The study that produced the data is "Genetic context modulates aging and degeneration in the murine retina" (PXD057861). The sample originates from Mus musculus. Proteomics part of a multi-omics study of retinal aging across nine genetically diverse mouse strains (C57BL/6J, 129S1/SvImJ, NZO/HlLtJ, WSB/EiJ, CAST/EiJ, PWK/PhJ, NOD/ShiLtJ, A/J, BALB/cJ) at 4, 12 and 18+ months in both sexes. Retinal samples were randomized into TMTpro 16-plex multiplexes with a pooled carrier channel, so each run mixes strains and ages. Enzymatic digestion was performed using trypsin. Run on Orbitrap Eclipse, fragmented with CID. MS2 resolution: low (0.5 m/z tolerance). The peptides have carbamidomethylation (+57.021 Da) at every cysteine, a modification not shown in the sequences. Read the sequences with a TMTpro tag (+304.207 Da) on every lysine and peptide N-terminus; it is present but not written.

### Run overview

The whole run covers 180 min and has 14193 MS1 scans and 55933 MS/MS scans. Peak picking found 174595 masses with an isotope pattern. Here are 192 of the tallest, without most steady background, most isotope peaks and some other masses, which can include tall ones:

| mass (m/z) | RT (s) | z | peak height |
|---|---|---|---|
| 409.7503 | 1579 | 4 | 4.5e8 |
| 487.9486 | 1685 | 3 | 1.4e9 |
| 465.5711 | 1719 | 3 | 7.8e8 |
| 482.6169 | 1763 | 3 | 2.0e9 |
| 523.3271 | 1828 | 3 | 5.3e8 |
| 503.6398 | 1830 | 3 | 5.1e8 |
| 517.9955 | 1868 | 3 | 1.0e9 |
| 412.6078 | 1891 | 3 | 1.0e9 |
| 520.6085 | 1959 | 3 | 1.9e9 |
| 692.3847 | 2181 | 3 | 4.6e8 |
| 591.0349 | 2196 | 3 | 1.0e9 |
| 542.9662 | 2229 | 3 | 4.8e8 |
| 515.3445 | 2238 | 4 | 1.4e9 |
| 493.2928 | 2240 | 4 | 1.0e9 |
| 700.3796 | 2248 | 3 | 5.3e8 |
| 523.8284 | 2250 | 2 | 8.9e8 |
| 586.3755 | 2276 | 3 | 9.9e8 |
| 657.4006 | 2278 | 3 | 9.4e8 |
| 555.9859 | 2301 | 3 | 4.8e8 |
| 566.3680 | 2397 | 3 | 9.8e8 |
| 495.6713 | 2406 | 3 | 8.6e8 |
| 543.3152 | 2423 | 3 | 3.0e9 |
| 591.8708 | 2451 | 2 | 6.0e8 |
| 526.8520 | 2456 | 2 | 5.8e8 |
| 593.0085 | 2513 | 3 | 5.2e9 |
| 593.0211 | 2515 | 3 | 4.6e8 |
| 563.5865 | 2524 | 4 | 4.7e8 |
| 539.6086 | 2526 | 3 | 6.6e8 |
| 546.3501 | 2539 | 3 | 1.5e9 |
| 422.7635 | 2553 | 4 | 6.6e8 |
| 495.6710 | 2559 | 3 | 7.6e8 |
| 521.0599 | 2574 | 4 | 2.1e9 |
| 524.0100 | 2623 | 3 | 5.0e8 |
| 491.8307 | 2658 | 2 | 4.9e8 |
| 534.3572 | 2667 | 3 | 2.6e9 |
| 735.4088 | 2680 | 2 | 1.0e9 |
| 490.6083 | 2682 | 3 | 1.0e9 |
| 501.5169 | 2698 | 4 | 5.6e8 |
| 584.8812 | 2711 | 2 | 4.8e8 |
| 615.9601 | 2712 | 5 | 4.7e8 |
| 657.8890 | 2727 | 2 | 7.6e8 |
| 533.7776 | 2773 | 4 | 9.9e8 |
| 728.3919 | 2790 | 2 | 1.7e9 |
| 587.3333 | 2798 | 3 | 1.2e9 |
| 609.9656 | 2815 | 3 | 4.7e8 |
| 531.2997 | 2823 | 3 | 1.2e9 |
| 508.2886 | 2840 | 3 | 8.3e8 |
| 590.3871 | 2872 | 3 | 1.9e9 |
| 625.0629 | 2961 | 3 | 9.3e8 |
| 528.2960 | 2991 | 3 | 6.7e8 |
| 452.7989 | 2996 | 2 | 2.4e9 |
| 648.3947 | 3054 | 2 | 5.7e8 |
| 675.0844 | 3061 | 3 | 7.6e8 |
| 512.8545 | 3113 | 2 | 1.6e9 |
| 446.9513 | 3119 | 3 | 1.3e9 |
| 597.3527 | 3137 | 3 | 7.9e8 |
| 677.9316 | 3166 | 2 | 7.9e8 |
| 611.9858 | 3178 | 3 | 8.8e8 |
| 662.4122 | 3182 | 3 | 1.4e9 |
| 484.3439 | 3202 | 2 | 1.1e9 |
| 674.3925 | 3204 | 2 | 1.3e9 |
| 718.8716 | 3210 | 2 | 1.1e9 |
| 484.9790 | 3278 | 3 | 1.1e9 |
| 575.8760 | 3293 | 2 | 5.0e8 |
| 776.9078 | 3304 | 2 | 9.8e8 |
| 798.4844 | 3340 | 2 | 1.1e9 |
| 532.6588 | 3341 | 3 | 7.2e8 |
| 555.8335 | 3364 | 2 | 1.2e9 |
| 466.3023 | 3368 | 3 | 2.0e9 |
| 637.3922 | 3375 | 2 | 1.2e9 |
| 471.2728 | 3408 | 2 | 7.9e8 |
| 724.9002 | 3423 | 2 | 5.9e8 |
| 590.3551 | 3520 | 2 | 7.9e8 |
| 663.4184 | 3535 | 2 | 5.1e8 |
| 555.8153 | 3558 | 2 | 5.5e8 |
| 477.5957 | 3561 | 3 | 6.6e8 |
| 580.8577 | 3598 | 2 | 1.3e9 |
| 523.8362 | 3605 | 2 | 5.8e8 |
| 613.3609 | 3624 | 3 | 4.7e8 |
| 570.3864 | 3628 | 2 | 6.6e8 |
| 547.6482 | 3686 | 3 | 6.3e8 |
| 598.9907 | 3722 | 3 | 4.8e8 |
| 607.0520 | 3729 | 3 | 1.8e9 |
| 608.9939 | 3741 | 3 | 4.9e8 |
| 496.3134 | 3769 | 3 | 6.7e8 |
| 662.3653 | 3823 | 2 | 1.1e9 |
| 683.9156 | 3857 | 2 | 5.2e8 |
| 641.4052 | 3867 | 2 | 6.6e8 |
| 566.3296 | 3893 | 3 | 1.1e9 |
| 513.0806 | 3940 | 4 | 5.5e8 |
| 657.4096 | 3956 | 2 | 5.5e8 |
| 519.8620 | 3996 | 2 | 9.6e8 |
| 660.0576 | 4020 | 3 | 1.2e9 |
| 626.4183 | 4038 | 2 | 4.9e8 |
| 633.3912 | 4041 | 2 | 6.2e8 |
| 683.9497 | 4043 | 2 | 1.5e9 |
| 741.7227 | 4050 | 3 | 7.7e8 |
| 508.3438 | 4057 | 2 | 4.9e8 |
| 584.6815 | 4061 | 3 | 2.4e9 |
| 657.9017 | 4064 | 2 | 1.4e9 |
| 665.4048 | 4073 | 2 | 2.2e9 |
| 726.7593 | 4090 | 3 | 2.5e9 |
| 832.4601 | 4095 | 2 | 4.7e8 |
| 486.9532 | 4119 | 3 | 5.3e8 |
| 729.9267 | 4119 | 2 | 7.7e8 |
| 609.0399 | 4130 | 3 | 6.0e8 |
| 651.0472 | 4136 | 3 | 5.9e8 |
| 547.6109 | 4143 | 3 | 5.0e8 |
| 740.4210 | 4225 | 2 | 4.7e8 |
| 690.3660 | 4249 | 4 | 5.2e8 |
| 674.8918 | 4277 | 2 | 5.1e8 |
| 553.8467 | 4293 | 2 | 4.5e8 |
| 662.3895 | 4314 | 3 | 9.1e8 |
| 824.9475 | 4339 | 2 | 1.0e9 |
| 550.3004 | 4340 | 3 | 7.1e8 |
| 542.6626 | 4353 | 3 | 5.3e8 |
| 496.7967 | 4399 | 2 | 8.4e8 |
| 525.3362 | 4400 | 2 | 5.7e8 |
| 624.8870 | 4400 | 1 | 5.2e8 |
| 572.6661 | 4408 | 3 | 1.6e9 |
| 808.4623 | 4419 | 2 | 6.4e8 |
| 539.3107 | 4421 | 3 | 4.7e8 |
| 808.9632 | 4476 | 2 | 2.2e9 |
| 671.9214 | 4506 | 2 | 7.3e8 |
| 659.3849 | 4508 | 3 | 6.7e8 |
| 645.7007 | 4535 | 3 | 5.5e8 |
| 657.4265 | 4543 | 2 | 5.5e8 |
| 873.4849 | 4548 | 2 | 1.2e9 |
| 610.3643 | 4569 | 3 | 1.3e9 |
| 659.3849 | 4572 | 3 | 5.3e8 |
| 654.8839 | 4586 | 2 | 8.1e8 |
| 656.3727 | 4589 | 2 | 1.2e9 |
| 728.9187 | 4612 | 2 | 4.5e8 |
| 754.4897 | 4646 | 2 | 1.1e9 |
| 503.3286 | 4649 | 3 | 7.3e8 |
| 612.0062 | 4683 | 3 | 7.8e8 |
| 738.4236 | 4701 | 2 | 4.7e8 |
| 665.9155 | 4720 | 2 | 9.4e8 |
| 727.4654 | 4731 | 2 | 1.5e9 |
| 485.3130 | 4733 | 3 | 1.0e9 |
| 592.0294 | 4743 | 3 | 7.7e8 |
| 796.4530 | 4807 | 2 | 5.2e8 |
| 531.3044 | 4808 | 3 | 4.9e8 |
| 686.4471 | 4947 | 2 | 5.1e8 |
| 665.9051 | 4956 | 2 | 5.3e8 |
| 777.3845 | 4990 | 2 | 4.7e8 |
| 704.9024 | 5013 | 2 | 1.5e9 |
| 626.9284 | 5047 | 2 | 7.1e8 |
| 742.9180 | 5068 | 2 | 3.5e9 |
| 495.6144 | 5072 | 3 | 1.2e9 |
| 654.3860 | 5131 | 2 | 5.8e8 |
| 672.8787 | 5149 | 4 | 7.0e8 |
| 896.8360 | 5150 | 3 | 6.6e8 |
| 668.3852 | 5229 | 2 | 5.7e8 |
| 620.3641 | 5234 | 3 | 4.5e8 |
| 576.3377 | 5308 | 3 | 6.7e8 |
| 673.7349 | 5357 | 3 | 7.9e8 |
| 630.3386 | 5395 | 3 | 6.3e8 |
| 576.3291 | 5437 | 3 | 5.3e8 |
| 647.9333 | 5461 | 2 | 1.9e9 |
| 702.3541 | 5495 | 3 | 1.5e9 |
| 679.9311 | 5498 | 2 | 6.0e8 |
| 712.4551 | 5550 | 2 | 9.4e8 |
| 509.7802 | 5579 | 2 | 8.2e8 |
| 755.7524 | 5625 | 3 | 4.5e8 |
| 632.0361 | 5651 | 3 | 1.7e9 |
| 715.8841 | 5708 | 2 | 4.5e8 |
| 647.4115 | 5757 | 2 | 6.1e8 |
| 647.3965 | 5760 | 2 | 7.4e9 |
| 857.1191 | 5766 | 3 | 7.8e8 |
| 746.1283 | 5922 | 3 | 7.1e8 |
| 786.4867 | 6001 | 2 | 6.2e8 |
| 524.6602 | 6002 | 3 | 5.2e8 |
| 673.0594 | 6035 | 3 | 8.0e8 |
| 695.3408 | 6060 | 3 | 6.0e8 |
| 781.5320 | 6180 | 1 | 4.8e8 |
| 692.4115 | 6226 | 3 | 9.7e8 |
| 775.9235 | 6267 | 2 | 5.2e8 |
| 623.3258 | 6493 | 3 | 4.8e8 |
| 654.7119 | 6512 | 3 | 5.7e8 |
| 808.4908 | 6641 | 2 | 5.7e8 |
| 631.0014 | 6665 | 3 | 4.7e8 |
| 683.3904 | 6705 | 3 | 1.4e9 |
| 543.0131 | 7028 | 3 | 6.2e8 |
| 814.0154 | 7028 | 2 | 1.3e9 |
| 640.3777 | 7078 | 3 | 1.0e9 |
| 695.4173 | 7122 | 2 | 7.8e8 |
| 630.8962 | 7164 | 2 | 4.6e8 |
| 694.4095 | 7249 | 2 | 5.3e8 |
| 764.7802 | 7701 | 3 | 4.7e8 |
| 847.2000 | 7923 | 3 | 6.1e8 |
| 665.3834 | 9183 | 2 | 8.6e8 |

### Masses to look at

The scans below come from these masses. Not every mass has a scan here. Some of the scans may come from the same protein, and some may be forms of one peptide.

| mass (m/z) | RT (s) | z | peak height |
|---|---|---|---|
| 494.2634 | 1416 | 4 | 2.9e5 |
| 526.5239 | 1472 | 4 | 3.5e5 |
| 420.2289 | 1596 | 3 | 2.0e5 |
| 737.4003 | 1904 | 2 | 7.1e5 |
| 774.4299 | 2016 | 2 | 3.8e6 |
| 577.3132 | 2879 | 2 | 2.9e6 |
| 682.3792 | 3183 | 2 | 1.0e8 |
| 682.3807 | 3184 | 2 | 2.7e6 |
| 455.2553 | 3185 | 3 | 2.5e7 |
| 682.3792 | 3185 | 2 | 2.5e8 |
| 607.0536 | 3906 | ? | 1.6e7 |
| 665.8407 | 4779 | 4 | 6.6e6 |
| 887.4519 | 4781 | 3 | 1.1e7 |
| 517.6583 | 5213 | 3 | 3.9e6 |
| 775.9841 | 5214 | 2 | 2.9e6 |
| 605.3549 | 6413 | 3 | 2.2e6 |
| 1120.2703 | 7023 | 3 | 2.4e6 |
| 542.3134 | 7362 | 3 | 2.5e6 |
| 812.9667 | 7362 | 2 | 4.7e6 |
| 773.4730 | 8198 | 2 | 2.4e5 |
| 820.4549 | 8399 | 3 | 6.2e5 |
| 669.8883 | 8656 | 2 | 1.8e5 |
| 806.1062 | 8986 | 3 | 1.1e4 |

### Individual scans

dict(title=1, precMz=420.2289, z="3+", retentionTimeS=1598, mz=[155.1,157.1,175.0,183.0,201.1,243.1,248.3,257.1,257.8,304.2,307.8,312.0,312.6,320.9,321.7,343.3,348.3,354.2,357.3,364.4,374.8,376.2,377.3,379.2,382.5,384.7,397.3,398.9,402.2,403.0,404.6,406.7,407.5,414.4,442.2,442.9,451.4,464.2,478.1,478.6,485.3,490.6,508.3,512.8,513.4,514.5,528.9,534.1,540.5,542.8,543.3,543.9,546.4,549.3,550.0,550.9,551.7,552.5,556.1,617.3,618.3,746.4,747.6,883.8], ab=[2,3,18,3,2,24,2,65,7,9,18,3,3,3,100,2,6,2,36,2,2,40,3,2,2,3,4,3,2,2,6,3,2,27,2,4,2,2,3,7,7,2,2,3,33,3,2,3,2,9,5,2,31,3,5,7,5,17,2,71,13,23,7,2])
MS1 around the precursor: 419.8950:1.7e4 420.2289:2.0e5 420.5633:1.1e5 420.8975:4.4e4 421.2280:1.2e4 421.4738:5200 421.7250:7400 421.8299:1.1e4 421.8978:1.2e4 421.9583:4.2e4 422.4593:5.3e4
Possible sequences:
- AHEAELER	0.99
Annotation:
- b3++, 321.7
- y5, 617.3
- b2++, 257.1
- b1, 376.2
- b4++, 357.3
- b2, 513.4
- y4, 546.4
- prec-H2O+++, 414.4
- y6, 746.4
- y1, 175.0
- y5 isotope, 618.3
- y2, 304.2
- b7++, 542.8
- y6 isotope, 747.6
- a2, 485.3
- b2 isotope, 514.5
- b1 isotope, 377.3
- y1-H2O, 157.1
- y7++, 442.2

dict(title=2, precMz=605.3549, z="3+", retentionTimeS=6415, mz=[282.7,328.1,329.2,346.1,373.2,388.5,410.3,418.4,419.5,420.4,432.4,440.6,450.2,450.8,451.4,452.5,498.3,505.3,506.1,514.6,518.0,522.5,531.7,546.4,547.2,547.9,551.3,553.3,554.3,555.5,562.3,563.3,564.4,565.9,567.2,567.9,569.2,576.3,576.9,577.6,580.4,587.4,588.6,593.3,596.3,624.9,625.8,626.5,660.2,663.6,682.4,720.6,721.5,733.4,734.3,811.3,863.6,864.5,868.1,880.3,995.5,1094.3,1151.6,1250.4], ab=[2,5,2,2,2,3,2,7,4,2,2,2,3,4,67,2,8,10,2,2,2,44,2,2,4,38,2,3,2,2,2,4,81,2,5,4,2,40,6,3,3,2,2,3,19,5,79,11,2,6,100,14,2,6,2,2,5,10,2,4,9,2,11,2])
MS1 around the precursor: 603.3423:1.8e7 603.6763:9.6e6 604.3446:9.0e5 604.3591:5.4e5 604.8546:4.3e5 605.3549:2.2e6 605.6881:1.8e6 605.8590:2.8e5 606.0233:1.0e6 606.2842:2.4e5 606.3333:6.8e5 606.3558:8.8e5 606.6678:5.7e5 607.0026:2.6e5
Possible sequences:
- NQWFDVGVIK	0.99
Annotation:
- b9++, 682.4
- y2, 564.4
- b8++, 625.8
- y1, 451.4
- b7++, 576.3
- b6++, 547.9
- y4, 720.6
- b7, 1151.6
- b5, 995.5
- b5++, 498.3
- y3, 663.6
- b3, 733.4
- b4-NH3, 863.6
- y5++, 410.3
- y1 isotope, 452.5
- y4 isotope, 721.5
- b3 isotope, 734.3

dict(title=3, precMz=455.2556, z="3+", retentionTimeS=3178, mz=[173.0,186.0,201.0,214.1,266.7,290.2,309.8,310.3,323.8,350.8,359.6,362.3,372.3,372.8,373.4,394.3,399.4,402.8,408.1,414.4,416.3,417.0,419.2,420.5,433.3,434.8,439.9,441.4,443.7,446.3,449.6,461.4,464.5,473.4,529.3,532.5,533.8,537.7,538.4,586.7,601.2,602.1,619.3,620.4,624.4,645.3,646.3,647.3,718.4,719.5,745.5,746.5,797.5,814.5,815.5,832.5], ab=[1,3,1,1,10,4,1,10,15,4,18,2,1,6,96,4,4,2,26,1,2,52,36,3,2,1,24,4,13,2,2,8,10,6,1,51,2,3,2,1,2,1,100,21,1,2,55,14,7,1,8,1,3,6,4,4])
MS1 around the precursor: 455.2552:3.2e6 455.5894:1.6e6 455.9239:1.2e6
Possible sequences:
- GVANVSIEDR	0.99
Annotation:
- y5, 619.3
- b5++, 373.4
- b4, 646.3
- y7++ or b6++, 417.0
- y4 or b3, 532.5
- y3, 419.2
- y5 isotope, 620.4
- y6++, 359.6
- b4++, 323.8
- b4 isotope, 647.3
- y8-NH3++ or y8-H2O++, 443.7
- b7-H2O++, 464.5
- y5++, 310.3
- y4++ or b3++, 266.7
- b2, 461.4
- b5, 745.5
- y6, 718.4
- b7++, 473.4
- y6-H2O++, 350.8
- y2, 290.2
- b8++, 537.7
- b5 isotope, 746.5
- y6 isotope, 719.5

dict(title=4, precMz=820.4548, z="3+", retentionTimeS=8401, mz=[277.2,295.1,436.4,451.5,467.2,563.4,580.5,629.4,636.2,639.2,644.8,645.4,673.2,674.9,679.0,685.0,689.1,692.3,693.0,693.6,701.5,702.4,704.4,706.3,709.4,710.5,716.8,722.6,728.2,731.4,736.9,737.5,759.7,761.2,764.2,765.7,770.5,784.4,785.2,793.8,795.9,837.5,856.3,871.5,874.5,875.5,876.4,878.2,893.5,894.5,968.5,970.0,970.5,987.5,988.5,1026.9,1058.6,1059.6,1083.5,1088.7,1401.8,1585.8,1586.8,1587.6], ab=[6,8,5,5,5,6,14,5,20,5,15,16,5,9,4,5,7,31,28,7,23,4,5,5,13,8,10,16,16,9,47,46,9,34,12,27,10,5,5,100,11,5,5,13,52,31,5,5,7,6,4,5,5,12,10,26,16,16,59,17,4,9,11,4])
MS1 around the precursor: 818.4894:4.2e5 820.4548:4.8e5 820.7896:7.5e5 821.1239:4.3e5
Possible sequences:
- GPGLGSTQGQTIALPAQGLIEF	0.90
Annotation:
- b14++, 793.8
- b20++, 1083.5
- y8 or b7, 874.5
- b13++, 736.9
- b12-H2O++, 692.3
- b19++, 1026.9
- b12++, 701.5
- b9, 1059.6
- y10, 1058.6
- b11++, 644.8
- y9, 987.5
- y15 or b14, 1585.8
- y2, 295.1
- y2-H2O, 277.2
- y6, 706.3
- b18++, 970.0
- b4, 629.4
- b12, 1401.8

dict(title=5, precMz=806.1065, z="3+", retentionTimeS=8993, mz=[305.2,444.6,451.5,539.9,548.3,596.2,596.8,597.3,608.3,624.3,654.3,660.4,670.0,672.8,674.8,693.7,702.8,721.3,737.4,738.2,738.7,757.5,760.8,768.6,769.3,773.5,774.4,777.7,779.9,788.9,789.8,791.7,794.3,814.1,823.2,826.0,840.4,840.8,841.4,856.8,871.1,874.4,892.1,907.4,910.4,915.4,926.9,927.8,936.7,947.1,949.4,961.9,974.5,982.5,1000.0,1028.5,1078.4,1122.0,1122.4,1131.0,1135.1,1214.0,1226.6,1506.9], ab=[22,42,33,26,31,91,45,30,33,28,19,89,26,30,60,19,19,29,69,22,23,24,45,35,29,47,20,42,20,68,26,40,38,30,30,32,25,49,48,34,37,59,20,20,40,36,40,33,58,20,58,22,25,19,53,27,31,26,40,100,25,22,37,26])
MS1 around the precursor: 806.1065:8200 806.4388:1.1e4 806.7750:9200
Possible sequences:
- LFGDPDEFPLAHLLQPFR	0.99
Annotation:
- y10++, 596.2
- y5, 660.4
- b4, 737.4
- b6, 949.4
- y14++, 840.8
- y6, 773.5
- y13++, 791.7
- y7, 910.4
- b7, 1078.4
- y9++, 548.3
- b7++, 539.9
- b17++, 1122.0
- y11++, 670.0
- b11, 1506.9
- y2-NH3, 305.2
- b4 isotope, 738.2
- y6 isotope, 774.4

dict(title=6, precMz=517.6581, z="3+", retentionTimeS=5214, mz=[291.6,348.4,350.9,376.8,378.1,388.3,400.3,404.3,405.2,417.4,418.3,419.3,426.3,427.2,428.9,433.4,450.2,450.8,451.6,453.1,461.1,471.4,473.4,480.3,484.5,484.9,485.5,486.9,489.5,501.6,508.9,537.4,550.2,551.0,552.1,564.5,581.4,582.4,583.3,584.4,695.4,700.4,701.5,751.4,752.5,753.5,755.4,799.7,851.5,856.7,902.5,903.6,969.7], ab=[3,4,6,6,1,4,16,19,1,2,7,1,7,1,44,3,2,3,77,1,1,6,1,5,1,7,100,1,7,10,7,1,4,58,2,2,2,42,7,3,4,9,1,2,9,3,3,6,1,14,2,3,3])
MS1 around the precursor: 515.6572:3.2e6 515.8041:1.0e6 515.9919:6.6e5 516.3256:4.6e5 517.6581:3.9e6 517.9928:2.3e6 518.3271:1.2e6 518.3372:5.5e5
Possible sequences:
- QPGIVGLMK	0.99
Annotation:
- b7++, 485.5
- b8++, 551.0
- b6++, 428.9
- y2, 582.4
- b5++, 400.3
- b6, 856.7
- b4, 700.4
- y4, 752.5
- y2 isotope, 583.3
- y5++, 426.3
- b4++, 350.9
- y4++, 376.8
- y3++, 348.4
- y3, 695.4
- y2++, 291.6
- b7, 969.7
- y4 isotope, 753.5
- b4 isotope, 701.5
- y5, 851.5

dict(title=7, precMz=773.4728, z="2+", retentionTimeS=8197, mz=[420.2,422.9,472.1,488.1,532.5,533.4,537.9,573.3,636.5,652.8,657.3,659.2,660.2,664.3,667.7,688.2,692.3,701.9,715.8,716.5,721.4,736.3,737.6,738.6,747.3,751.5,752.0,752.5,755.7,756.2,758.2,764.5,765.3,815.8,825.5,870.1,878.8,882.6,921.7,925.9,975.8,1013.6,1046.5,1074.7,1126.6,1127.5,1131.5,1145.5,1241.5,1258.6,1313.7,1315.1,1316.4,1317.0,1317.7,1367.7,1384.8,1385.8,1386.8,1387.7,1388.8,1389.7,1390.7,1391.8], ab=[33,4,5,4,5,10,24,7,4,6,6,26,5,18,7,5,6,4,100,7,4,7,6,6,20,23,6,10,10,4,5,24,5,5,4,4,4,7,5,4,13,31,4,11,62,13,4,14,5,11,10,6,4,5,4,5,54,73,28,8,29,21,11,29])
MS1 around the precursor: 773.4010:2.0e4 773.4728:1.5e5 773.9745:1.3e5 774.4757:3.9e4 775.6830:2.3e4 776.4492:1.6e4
Possible sequences:
- DIMTPLVALLR	0.99
Annotation:
- y10, 1126.6
- b1, 420.2
- y9, 1013.6
- b4-H2O, 747.3
- b3, 664.3
- b8, 1145.5
- b6, 975.8
- b9, 1258.6
- b7, 1074.7
- b2, 533.4
- y8, 882.6
- y4, 472.1
- a3, 636.5

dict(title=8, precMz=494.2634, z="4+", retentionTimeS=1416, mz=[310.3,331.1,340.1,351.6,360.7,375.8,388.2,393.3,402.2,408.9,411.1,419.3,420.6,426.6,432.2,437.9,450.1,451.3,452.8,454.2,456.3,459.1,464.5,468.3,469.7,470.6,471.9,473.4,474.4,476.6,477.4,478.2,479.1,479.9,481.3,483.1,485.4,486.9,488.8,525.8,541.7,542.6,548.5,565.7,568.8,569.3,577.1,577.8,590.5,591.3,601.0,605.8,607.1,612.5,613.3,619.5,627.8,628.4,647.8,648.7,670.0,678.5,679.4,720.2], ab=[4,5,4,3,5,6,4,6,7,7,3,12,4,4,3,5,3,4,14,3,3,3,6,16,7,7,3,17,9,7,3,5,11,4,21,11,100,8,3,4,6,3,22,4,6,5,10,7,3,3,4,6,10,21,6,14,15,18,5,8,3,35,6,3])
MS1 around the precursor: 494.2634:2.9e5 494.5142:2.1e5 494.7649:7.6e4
Possible sequences:
- NEATTAEHNHNK	0.99
Annotation:
- y9++, 678.5
- b2 or y2-NH3, 548.5
- y9+++, 452.8
- b3, 619.5
- b1 or y8+++, 419.3

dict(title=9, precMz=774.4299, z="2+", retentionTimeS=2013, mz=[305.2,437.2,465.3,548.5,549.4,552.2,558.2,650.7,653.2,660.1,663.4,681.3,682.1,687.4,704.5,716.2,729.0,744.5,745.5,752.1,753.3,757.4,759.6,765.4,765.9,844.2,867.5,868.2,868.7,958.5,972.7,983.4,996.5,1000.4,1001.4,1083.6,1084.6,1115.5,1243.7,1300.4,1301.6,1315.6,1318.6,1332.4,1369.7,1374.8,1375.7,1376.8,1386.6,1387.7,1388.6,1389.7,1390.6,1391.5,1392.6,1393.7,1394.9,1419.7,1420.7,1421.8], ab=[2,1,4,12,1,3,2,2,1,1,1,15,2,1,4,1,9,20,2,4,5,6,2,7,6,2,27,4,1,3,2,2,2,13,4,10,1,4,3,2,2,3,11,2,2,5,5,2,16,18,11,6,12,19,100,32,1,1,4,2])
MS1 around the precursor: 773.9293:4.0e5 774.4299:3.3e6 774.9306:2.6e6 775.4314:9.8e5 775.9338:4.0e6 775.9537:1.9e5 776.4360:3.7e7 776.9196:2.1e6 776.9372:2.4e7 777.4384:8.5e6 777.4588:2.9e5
Possible sequences: none found

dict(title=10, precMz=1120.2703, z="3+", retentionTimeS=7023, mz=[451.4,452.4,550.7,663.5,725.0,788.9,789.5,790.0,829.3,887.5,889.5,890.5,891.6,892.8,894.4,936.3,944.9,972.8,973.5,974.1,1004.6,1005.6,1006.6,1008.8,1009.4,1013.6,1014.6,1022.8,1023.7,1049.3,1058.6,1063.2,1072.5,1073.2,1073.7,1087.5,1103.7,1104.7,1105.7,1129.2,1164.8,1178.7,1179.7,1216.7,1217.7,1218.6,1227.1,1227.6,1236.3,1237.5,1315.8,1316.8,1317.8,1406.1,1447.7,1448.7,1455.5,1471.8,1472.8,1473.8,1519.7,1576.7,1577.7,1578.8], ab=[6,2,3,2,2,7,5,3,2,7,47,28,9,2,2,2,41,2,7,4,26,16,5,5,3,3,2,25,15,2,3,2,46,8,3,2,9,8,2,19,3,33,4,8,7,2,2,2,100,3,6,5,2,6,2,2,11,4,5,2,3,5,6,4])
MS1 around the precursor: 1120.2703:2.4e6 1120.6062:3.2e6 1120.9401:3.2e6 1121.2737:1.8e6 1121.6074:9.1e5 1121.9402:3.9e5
Possible sequences:
- NADWLATCNPEVVLHDDGYKK selected as M+1	0.55
- N(+0.98)ADWLATCNPEVVLHDDGYKK	0.05
A deamidated peptide is hard to tell from a heavier isotope of the unmodified one.
Annotation, assuming the first:
- b8, 1236.3
- b14++, 944.9
- y4, 1103.7
- b5-NH3, 887.5
- b11++, 788.9
- y1, 451.4
- y6-H2O, 1315.8
- b11, 1576.7
- b8 isotope, 1237.5
- b7-H2O, 1058.6
- y16++, 1227.6
- b10, 1447.7
- y1 isotope, 452.4

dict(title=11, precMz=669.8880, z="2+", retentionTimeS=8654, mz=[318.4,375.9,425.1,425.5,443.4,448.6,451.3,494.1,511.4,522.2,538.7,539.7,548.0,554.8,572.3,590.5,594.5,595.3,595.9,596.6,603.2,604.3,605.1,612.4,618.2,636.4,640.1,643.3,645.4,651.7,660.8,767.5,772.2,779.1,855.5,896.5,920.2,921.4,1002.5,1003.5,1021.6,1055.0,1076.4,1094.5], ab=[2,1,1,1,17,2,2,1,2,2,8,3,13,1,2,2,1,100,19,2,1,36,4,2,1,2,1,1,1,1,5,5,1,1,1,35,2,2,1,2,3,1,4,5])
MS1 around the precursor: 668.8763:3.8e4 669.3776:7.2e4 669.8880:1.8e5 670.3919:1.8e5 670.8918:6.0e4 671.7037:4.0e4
Possible sequences:
- ALFMEPTLL	0.99
Annotation:
- b5, 896.5
- y4, 443.4
- b7, 1094.5
- b4, 767.5
- prec-H2O++, 660.8
- b7-H2O, 1076.4
- b3, 636.4
- y5, 572.3

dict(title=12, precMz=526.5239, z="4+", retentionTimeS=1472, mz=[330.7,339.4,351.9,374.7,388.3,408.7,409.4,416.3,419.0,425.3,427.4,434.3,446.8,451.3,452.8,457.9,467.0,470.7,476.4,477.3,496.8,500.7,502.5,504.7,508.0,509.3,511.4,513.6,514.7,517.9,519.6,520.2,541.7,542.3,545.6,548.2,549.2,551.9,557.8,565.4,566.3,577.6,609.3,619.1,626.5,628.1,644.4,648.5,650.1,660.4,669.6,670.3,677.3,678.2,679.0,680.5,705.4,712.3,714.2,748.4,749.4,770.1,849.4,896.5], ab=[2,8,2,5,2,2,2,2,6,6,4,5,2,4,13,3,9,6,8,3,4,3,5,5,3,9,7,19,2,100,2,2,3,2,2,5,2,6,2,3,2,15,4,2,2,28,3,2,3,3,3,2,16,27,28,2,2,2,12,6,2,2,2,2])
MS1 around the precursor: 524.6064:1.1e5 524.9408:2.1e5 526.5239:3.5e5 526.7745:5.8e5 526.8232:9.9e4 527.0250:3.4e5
Against scan 8, the neutral mass is about 129.04 Da heavier. Recurring here: that scan's y9++ and y9+++. Moved by the same mass: scan 8's b3 to 748.4 (b4 here).
Possible sequences:
- ENEATTAEHNHNK	0.99
Annotation:
- y8++, 628.1
- y9++, 678.2
- b3, 677.3
- y7++, 577.6
- y9+++, 452.8
- y10++, 714.2
- b6-H2O++, 467.0
- b3++, 339.4
- b4, 748.4
- y1, 451.3
- y2, 565.4
- b4 isotope, 749.4

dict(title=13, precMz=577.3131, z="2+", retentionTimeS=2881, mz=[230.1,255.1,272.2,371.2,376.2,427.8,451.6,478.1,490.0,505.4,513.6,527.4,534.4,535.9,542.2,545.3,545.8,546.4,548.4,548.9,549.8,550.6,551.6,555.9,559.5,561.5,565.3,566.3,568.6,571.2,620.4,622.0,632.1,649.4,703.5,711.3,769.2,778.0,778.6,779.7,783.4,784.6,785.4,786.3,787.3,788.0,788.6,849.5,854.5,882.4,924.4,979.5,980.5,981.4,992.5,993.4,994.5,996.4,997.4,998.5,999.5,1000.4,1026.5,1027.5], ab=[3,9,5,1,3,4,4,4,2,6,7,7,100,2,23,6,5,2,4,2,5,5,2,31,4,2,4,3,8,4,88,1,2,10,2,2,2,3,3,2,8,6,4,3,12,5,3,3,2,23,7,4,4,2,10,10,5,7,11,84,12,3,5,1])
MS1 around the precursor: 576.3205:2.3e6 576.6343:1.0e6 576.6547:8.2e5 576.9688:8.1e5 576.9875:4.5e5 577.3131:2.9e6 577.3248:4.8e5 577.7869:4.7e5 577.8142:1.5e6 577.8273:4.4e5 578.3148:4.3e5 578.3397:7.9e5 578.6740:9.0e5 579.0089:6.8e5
Possible sequences:
- AEDYVPR	0.99
Annotation:
- y4, 534.4
- b3, 620.4
- b5, 882.4
- y5, 649.4
- y2-NH3, 255.1
- prec-H2O++, 568.6
- b4, 783.4
- b2, 505.4
- y2, 272.2
- b6, 979.5
- y6, 778.6
- b1, 376.2

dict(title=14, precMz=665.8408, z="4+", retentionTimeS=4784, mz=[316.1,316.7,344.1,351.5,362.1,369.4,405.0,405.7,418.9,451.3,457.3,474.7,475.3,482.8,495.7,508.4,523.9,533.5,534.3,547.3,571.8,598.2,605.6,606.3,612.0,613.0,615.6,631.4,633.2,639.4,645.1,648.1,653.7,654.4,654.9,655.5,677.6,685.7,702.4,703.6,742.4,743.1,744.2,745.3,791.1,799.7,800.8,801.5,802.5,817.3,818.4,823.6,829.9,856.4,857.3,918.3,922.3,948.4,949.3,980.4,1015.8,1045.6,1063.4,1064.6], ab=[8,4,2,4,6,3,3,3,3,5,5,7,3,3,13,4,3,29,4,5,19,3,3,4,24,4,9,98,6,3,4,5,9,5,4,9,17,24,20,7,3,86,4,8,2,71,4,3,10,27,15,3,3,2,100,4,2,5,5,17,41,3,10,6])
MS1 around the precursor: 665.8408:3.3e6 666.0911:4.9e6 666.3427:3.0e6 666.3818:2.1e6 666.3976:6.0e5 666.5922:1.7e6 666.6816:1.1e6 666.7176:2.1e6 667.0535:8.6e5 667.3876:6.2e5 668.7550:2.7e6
Possible sequences:
- KVQEEFDIDMDAPETER	0.99
Annotation:
- b9++, 857.3
- y5, 631.4
- b7++, 743.1
- b8++, 799.7
- b12++, 1015.8
- y7, 817.3
- b5++, 612.0
- b6++, 685.7
- y6, 702.4
- b11++, 980.4
- y7 isotope, 818.4
- y9, 1063.4
- y5++, 316.1
- y8++, 474.7
- y6 isotope, 703.6
- y9 isotope, 1064.6
- y8, 948.4

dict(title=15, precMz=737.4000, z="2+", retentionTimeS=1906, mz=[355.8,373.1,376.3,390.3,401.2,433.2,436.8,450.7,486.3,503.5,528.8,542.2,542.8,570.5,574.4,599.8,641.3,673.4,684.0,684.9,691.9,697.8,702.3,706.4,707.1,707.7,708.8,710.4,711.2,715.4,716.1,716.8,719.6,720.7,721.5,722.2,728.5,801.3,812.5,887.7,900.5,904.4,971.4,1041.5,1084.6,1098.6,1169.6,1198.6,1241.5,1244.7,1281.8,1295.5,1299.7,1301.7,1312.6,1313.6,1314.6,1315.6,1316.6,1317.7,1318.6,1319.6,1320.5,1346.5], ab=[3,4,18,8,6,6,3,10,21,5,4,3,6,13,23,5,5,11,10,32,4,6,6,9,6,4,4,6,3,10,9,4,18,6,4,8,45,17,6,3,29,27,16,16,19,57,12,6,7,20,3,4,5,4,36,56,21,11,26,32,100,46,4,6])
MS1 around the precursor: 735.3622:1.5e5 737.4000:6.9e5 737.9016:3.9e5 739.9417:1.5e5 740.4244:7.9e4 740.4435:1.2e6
Possible sequences:
- AGHCAVAINTR	0.98
Annotation:
- y10, 1098.6
- prec-H2O++, 728.5
- b6, 900.5
- y8, 904.4
- y5, 574.4
- y4-NH3 or b7++, 486.3
- b8, 1084.6
- b1, 376.3
- b5, 801.3
- y9, 1041.5
- b7, 971.4
- b3, 570.5
- y6, 673.4
- y3, 390.3
- b9, 1198.6
- a4, 702.3
- b2, 433.2
- b10, 1299.7
- y4, 503.5
- a3, 542.2
- b10-H2O, 1281.8

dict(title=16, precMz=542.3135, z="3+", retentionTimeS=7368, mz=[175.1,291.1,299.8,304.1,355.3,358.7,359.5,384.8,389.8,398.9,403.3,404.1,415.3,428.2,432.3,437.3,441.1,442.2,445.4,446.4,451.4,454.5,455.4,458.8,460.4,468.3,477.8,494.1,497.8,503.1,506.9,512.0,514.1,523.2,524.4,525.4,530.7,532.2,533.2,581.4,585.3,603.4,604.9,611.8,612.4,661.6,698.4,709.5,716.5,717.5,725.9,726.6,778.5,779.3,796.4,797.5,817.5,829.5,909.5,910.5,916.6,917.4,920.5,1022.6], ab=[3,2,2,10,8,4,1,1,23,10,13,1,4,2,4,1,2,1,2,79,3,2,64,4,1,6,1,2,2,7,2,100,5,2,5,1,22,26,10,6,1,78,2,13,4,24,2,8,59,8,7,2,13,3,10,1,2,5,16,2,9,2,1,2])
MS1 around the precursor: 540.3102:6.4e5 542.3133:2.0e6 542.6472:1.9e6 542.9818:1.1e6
Possible sequences:
- YLQSLLAEVER	0.99
Annotation:
- b6++, 512.0
- b5-H2O++, 446.4
- y5, 603.4
- b5++, 455.4
- y6, 716.5
- y4, 532.2
- b9++, 661.6
- b5, 909.5
- b8++, 611.8
- b4-H2O, 778.5
- y3, 403.3
- b4, 796.4
- b4++, 398.9
- y4 isotope, 533.2
- y2, 304.1
- y8, 916.6
- b3, 709.5
- y6 isotope, 717.5
- b6-H2O++, 503.1
- b10++, 725.9
- b1, 468.3
- b2, 581.4
- y7, 829.5
- y6++, 358.7
- y8++, 458.8
- y7++, 415.3
- b4-H2O isotope, 779.3
- y1, 175.1
- y8 isotope, 917.4
- b5 isotope, 910.5
- y3 isotope, 404.1
- b4 isotope, 797.5

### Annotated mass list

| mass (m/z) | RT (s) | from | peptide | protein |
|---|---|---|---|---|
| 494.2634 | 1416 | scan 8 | NEATTAEHNHNK | Btbd8 |
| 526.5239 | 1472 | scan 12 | ENEATTAEHNHNK | Btbd8 |
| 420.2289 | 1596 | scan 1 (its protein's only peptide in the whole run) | AHEAELER | Arhgap10 (rests on one peptide) |
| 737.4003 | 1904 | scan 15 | AGHCAVAINTR | Hcfc1 |
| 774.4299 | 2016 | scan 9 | unknown | - |
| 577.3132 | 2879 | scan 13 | AEDYVPR | Tceal3 (or a close relative) |
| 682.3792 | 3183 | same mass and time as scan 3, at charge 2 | GVANVSIEDR | Sod1 |
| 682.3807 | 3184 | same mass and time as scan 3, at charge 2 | GVANVSIEDR | Sod1 |
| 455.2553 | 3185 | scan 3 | GVANVSIEDR | Sod1 |
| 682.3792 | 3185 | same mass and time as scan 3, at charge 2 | GVANVSIEDR | Sod1 |
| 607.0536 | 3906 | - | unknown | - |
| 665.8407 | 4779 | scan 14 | KVQEEFDIDMDAPETER | Pcp4 |
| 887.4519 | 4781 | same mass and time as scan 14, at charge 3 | KVQEEFDIDMDAPETER | Pcp4 |
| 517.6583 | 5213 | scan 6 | QPGIVGLMK | Thyn1 |
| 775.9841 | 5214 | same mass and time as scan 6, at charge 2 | QPGIVGLMK | Thyn1 |
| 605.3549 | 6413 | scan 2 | NQWFDVGVIK | Hcfc1 |
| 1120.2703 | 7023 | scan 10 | NADWLATCNPEVVLHDDGYKK selected as M+1 (uncertain) | Chd6, if the peptide is right |
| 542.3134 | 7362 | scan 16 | YLQSLLAEVER | Luc7l3 |
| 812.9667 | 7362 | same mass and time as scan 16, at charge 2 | YLQSLLAEVER | Luc7l3 |
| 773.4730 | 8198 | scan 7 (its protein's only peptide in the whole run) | DIMTPLVALLR | Heatr3 (rests on one peptide) |
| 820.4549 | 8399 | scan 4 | GPGLGSTQGQTIALPAQGLIEF | Pura |
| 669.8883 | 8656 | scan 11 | ALFMEPTLL | Abcf1 |
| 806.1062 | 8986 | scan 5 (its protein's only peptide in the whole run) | LFGDPDEFPLAHLLQPFR | Pdcd7 (rests on one peptide) |

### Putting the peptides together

- Scans 2 and 15: 2 peptides of Host cell factor 1 (Hcfc1, Q61191). These scans cover residues 323-333 and 1820-1829 of its 2045 residues.
- Scans 8 and 12: 2 peptides of BTB/POZ domain-containing protein 8 (Btbd8, D3YUB6). These scans cover residues 1450-1462 of its 1751 residues.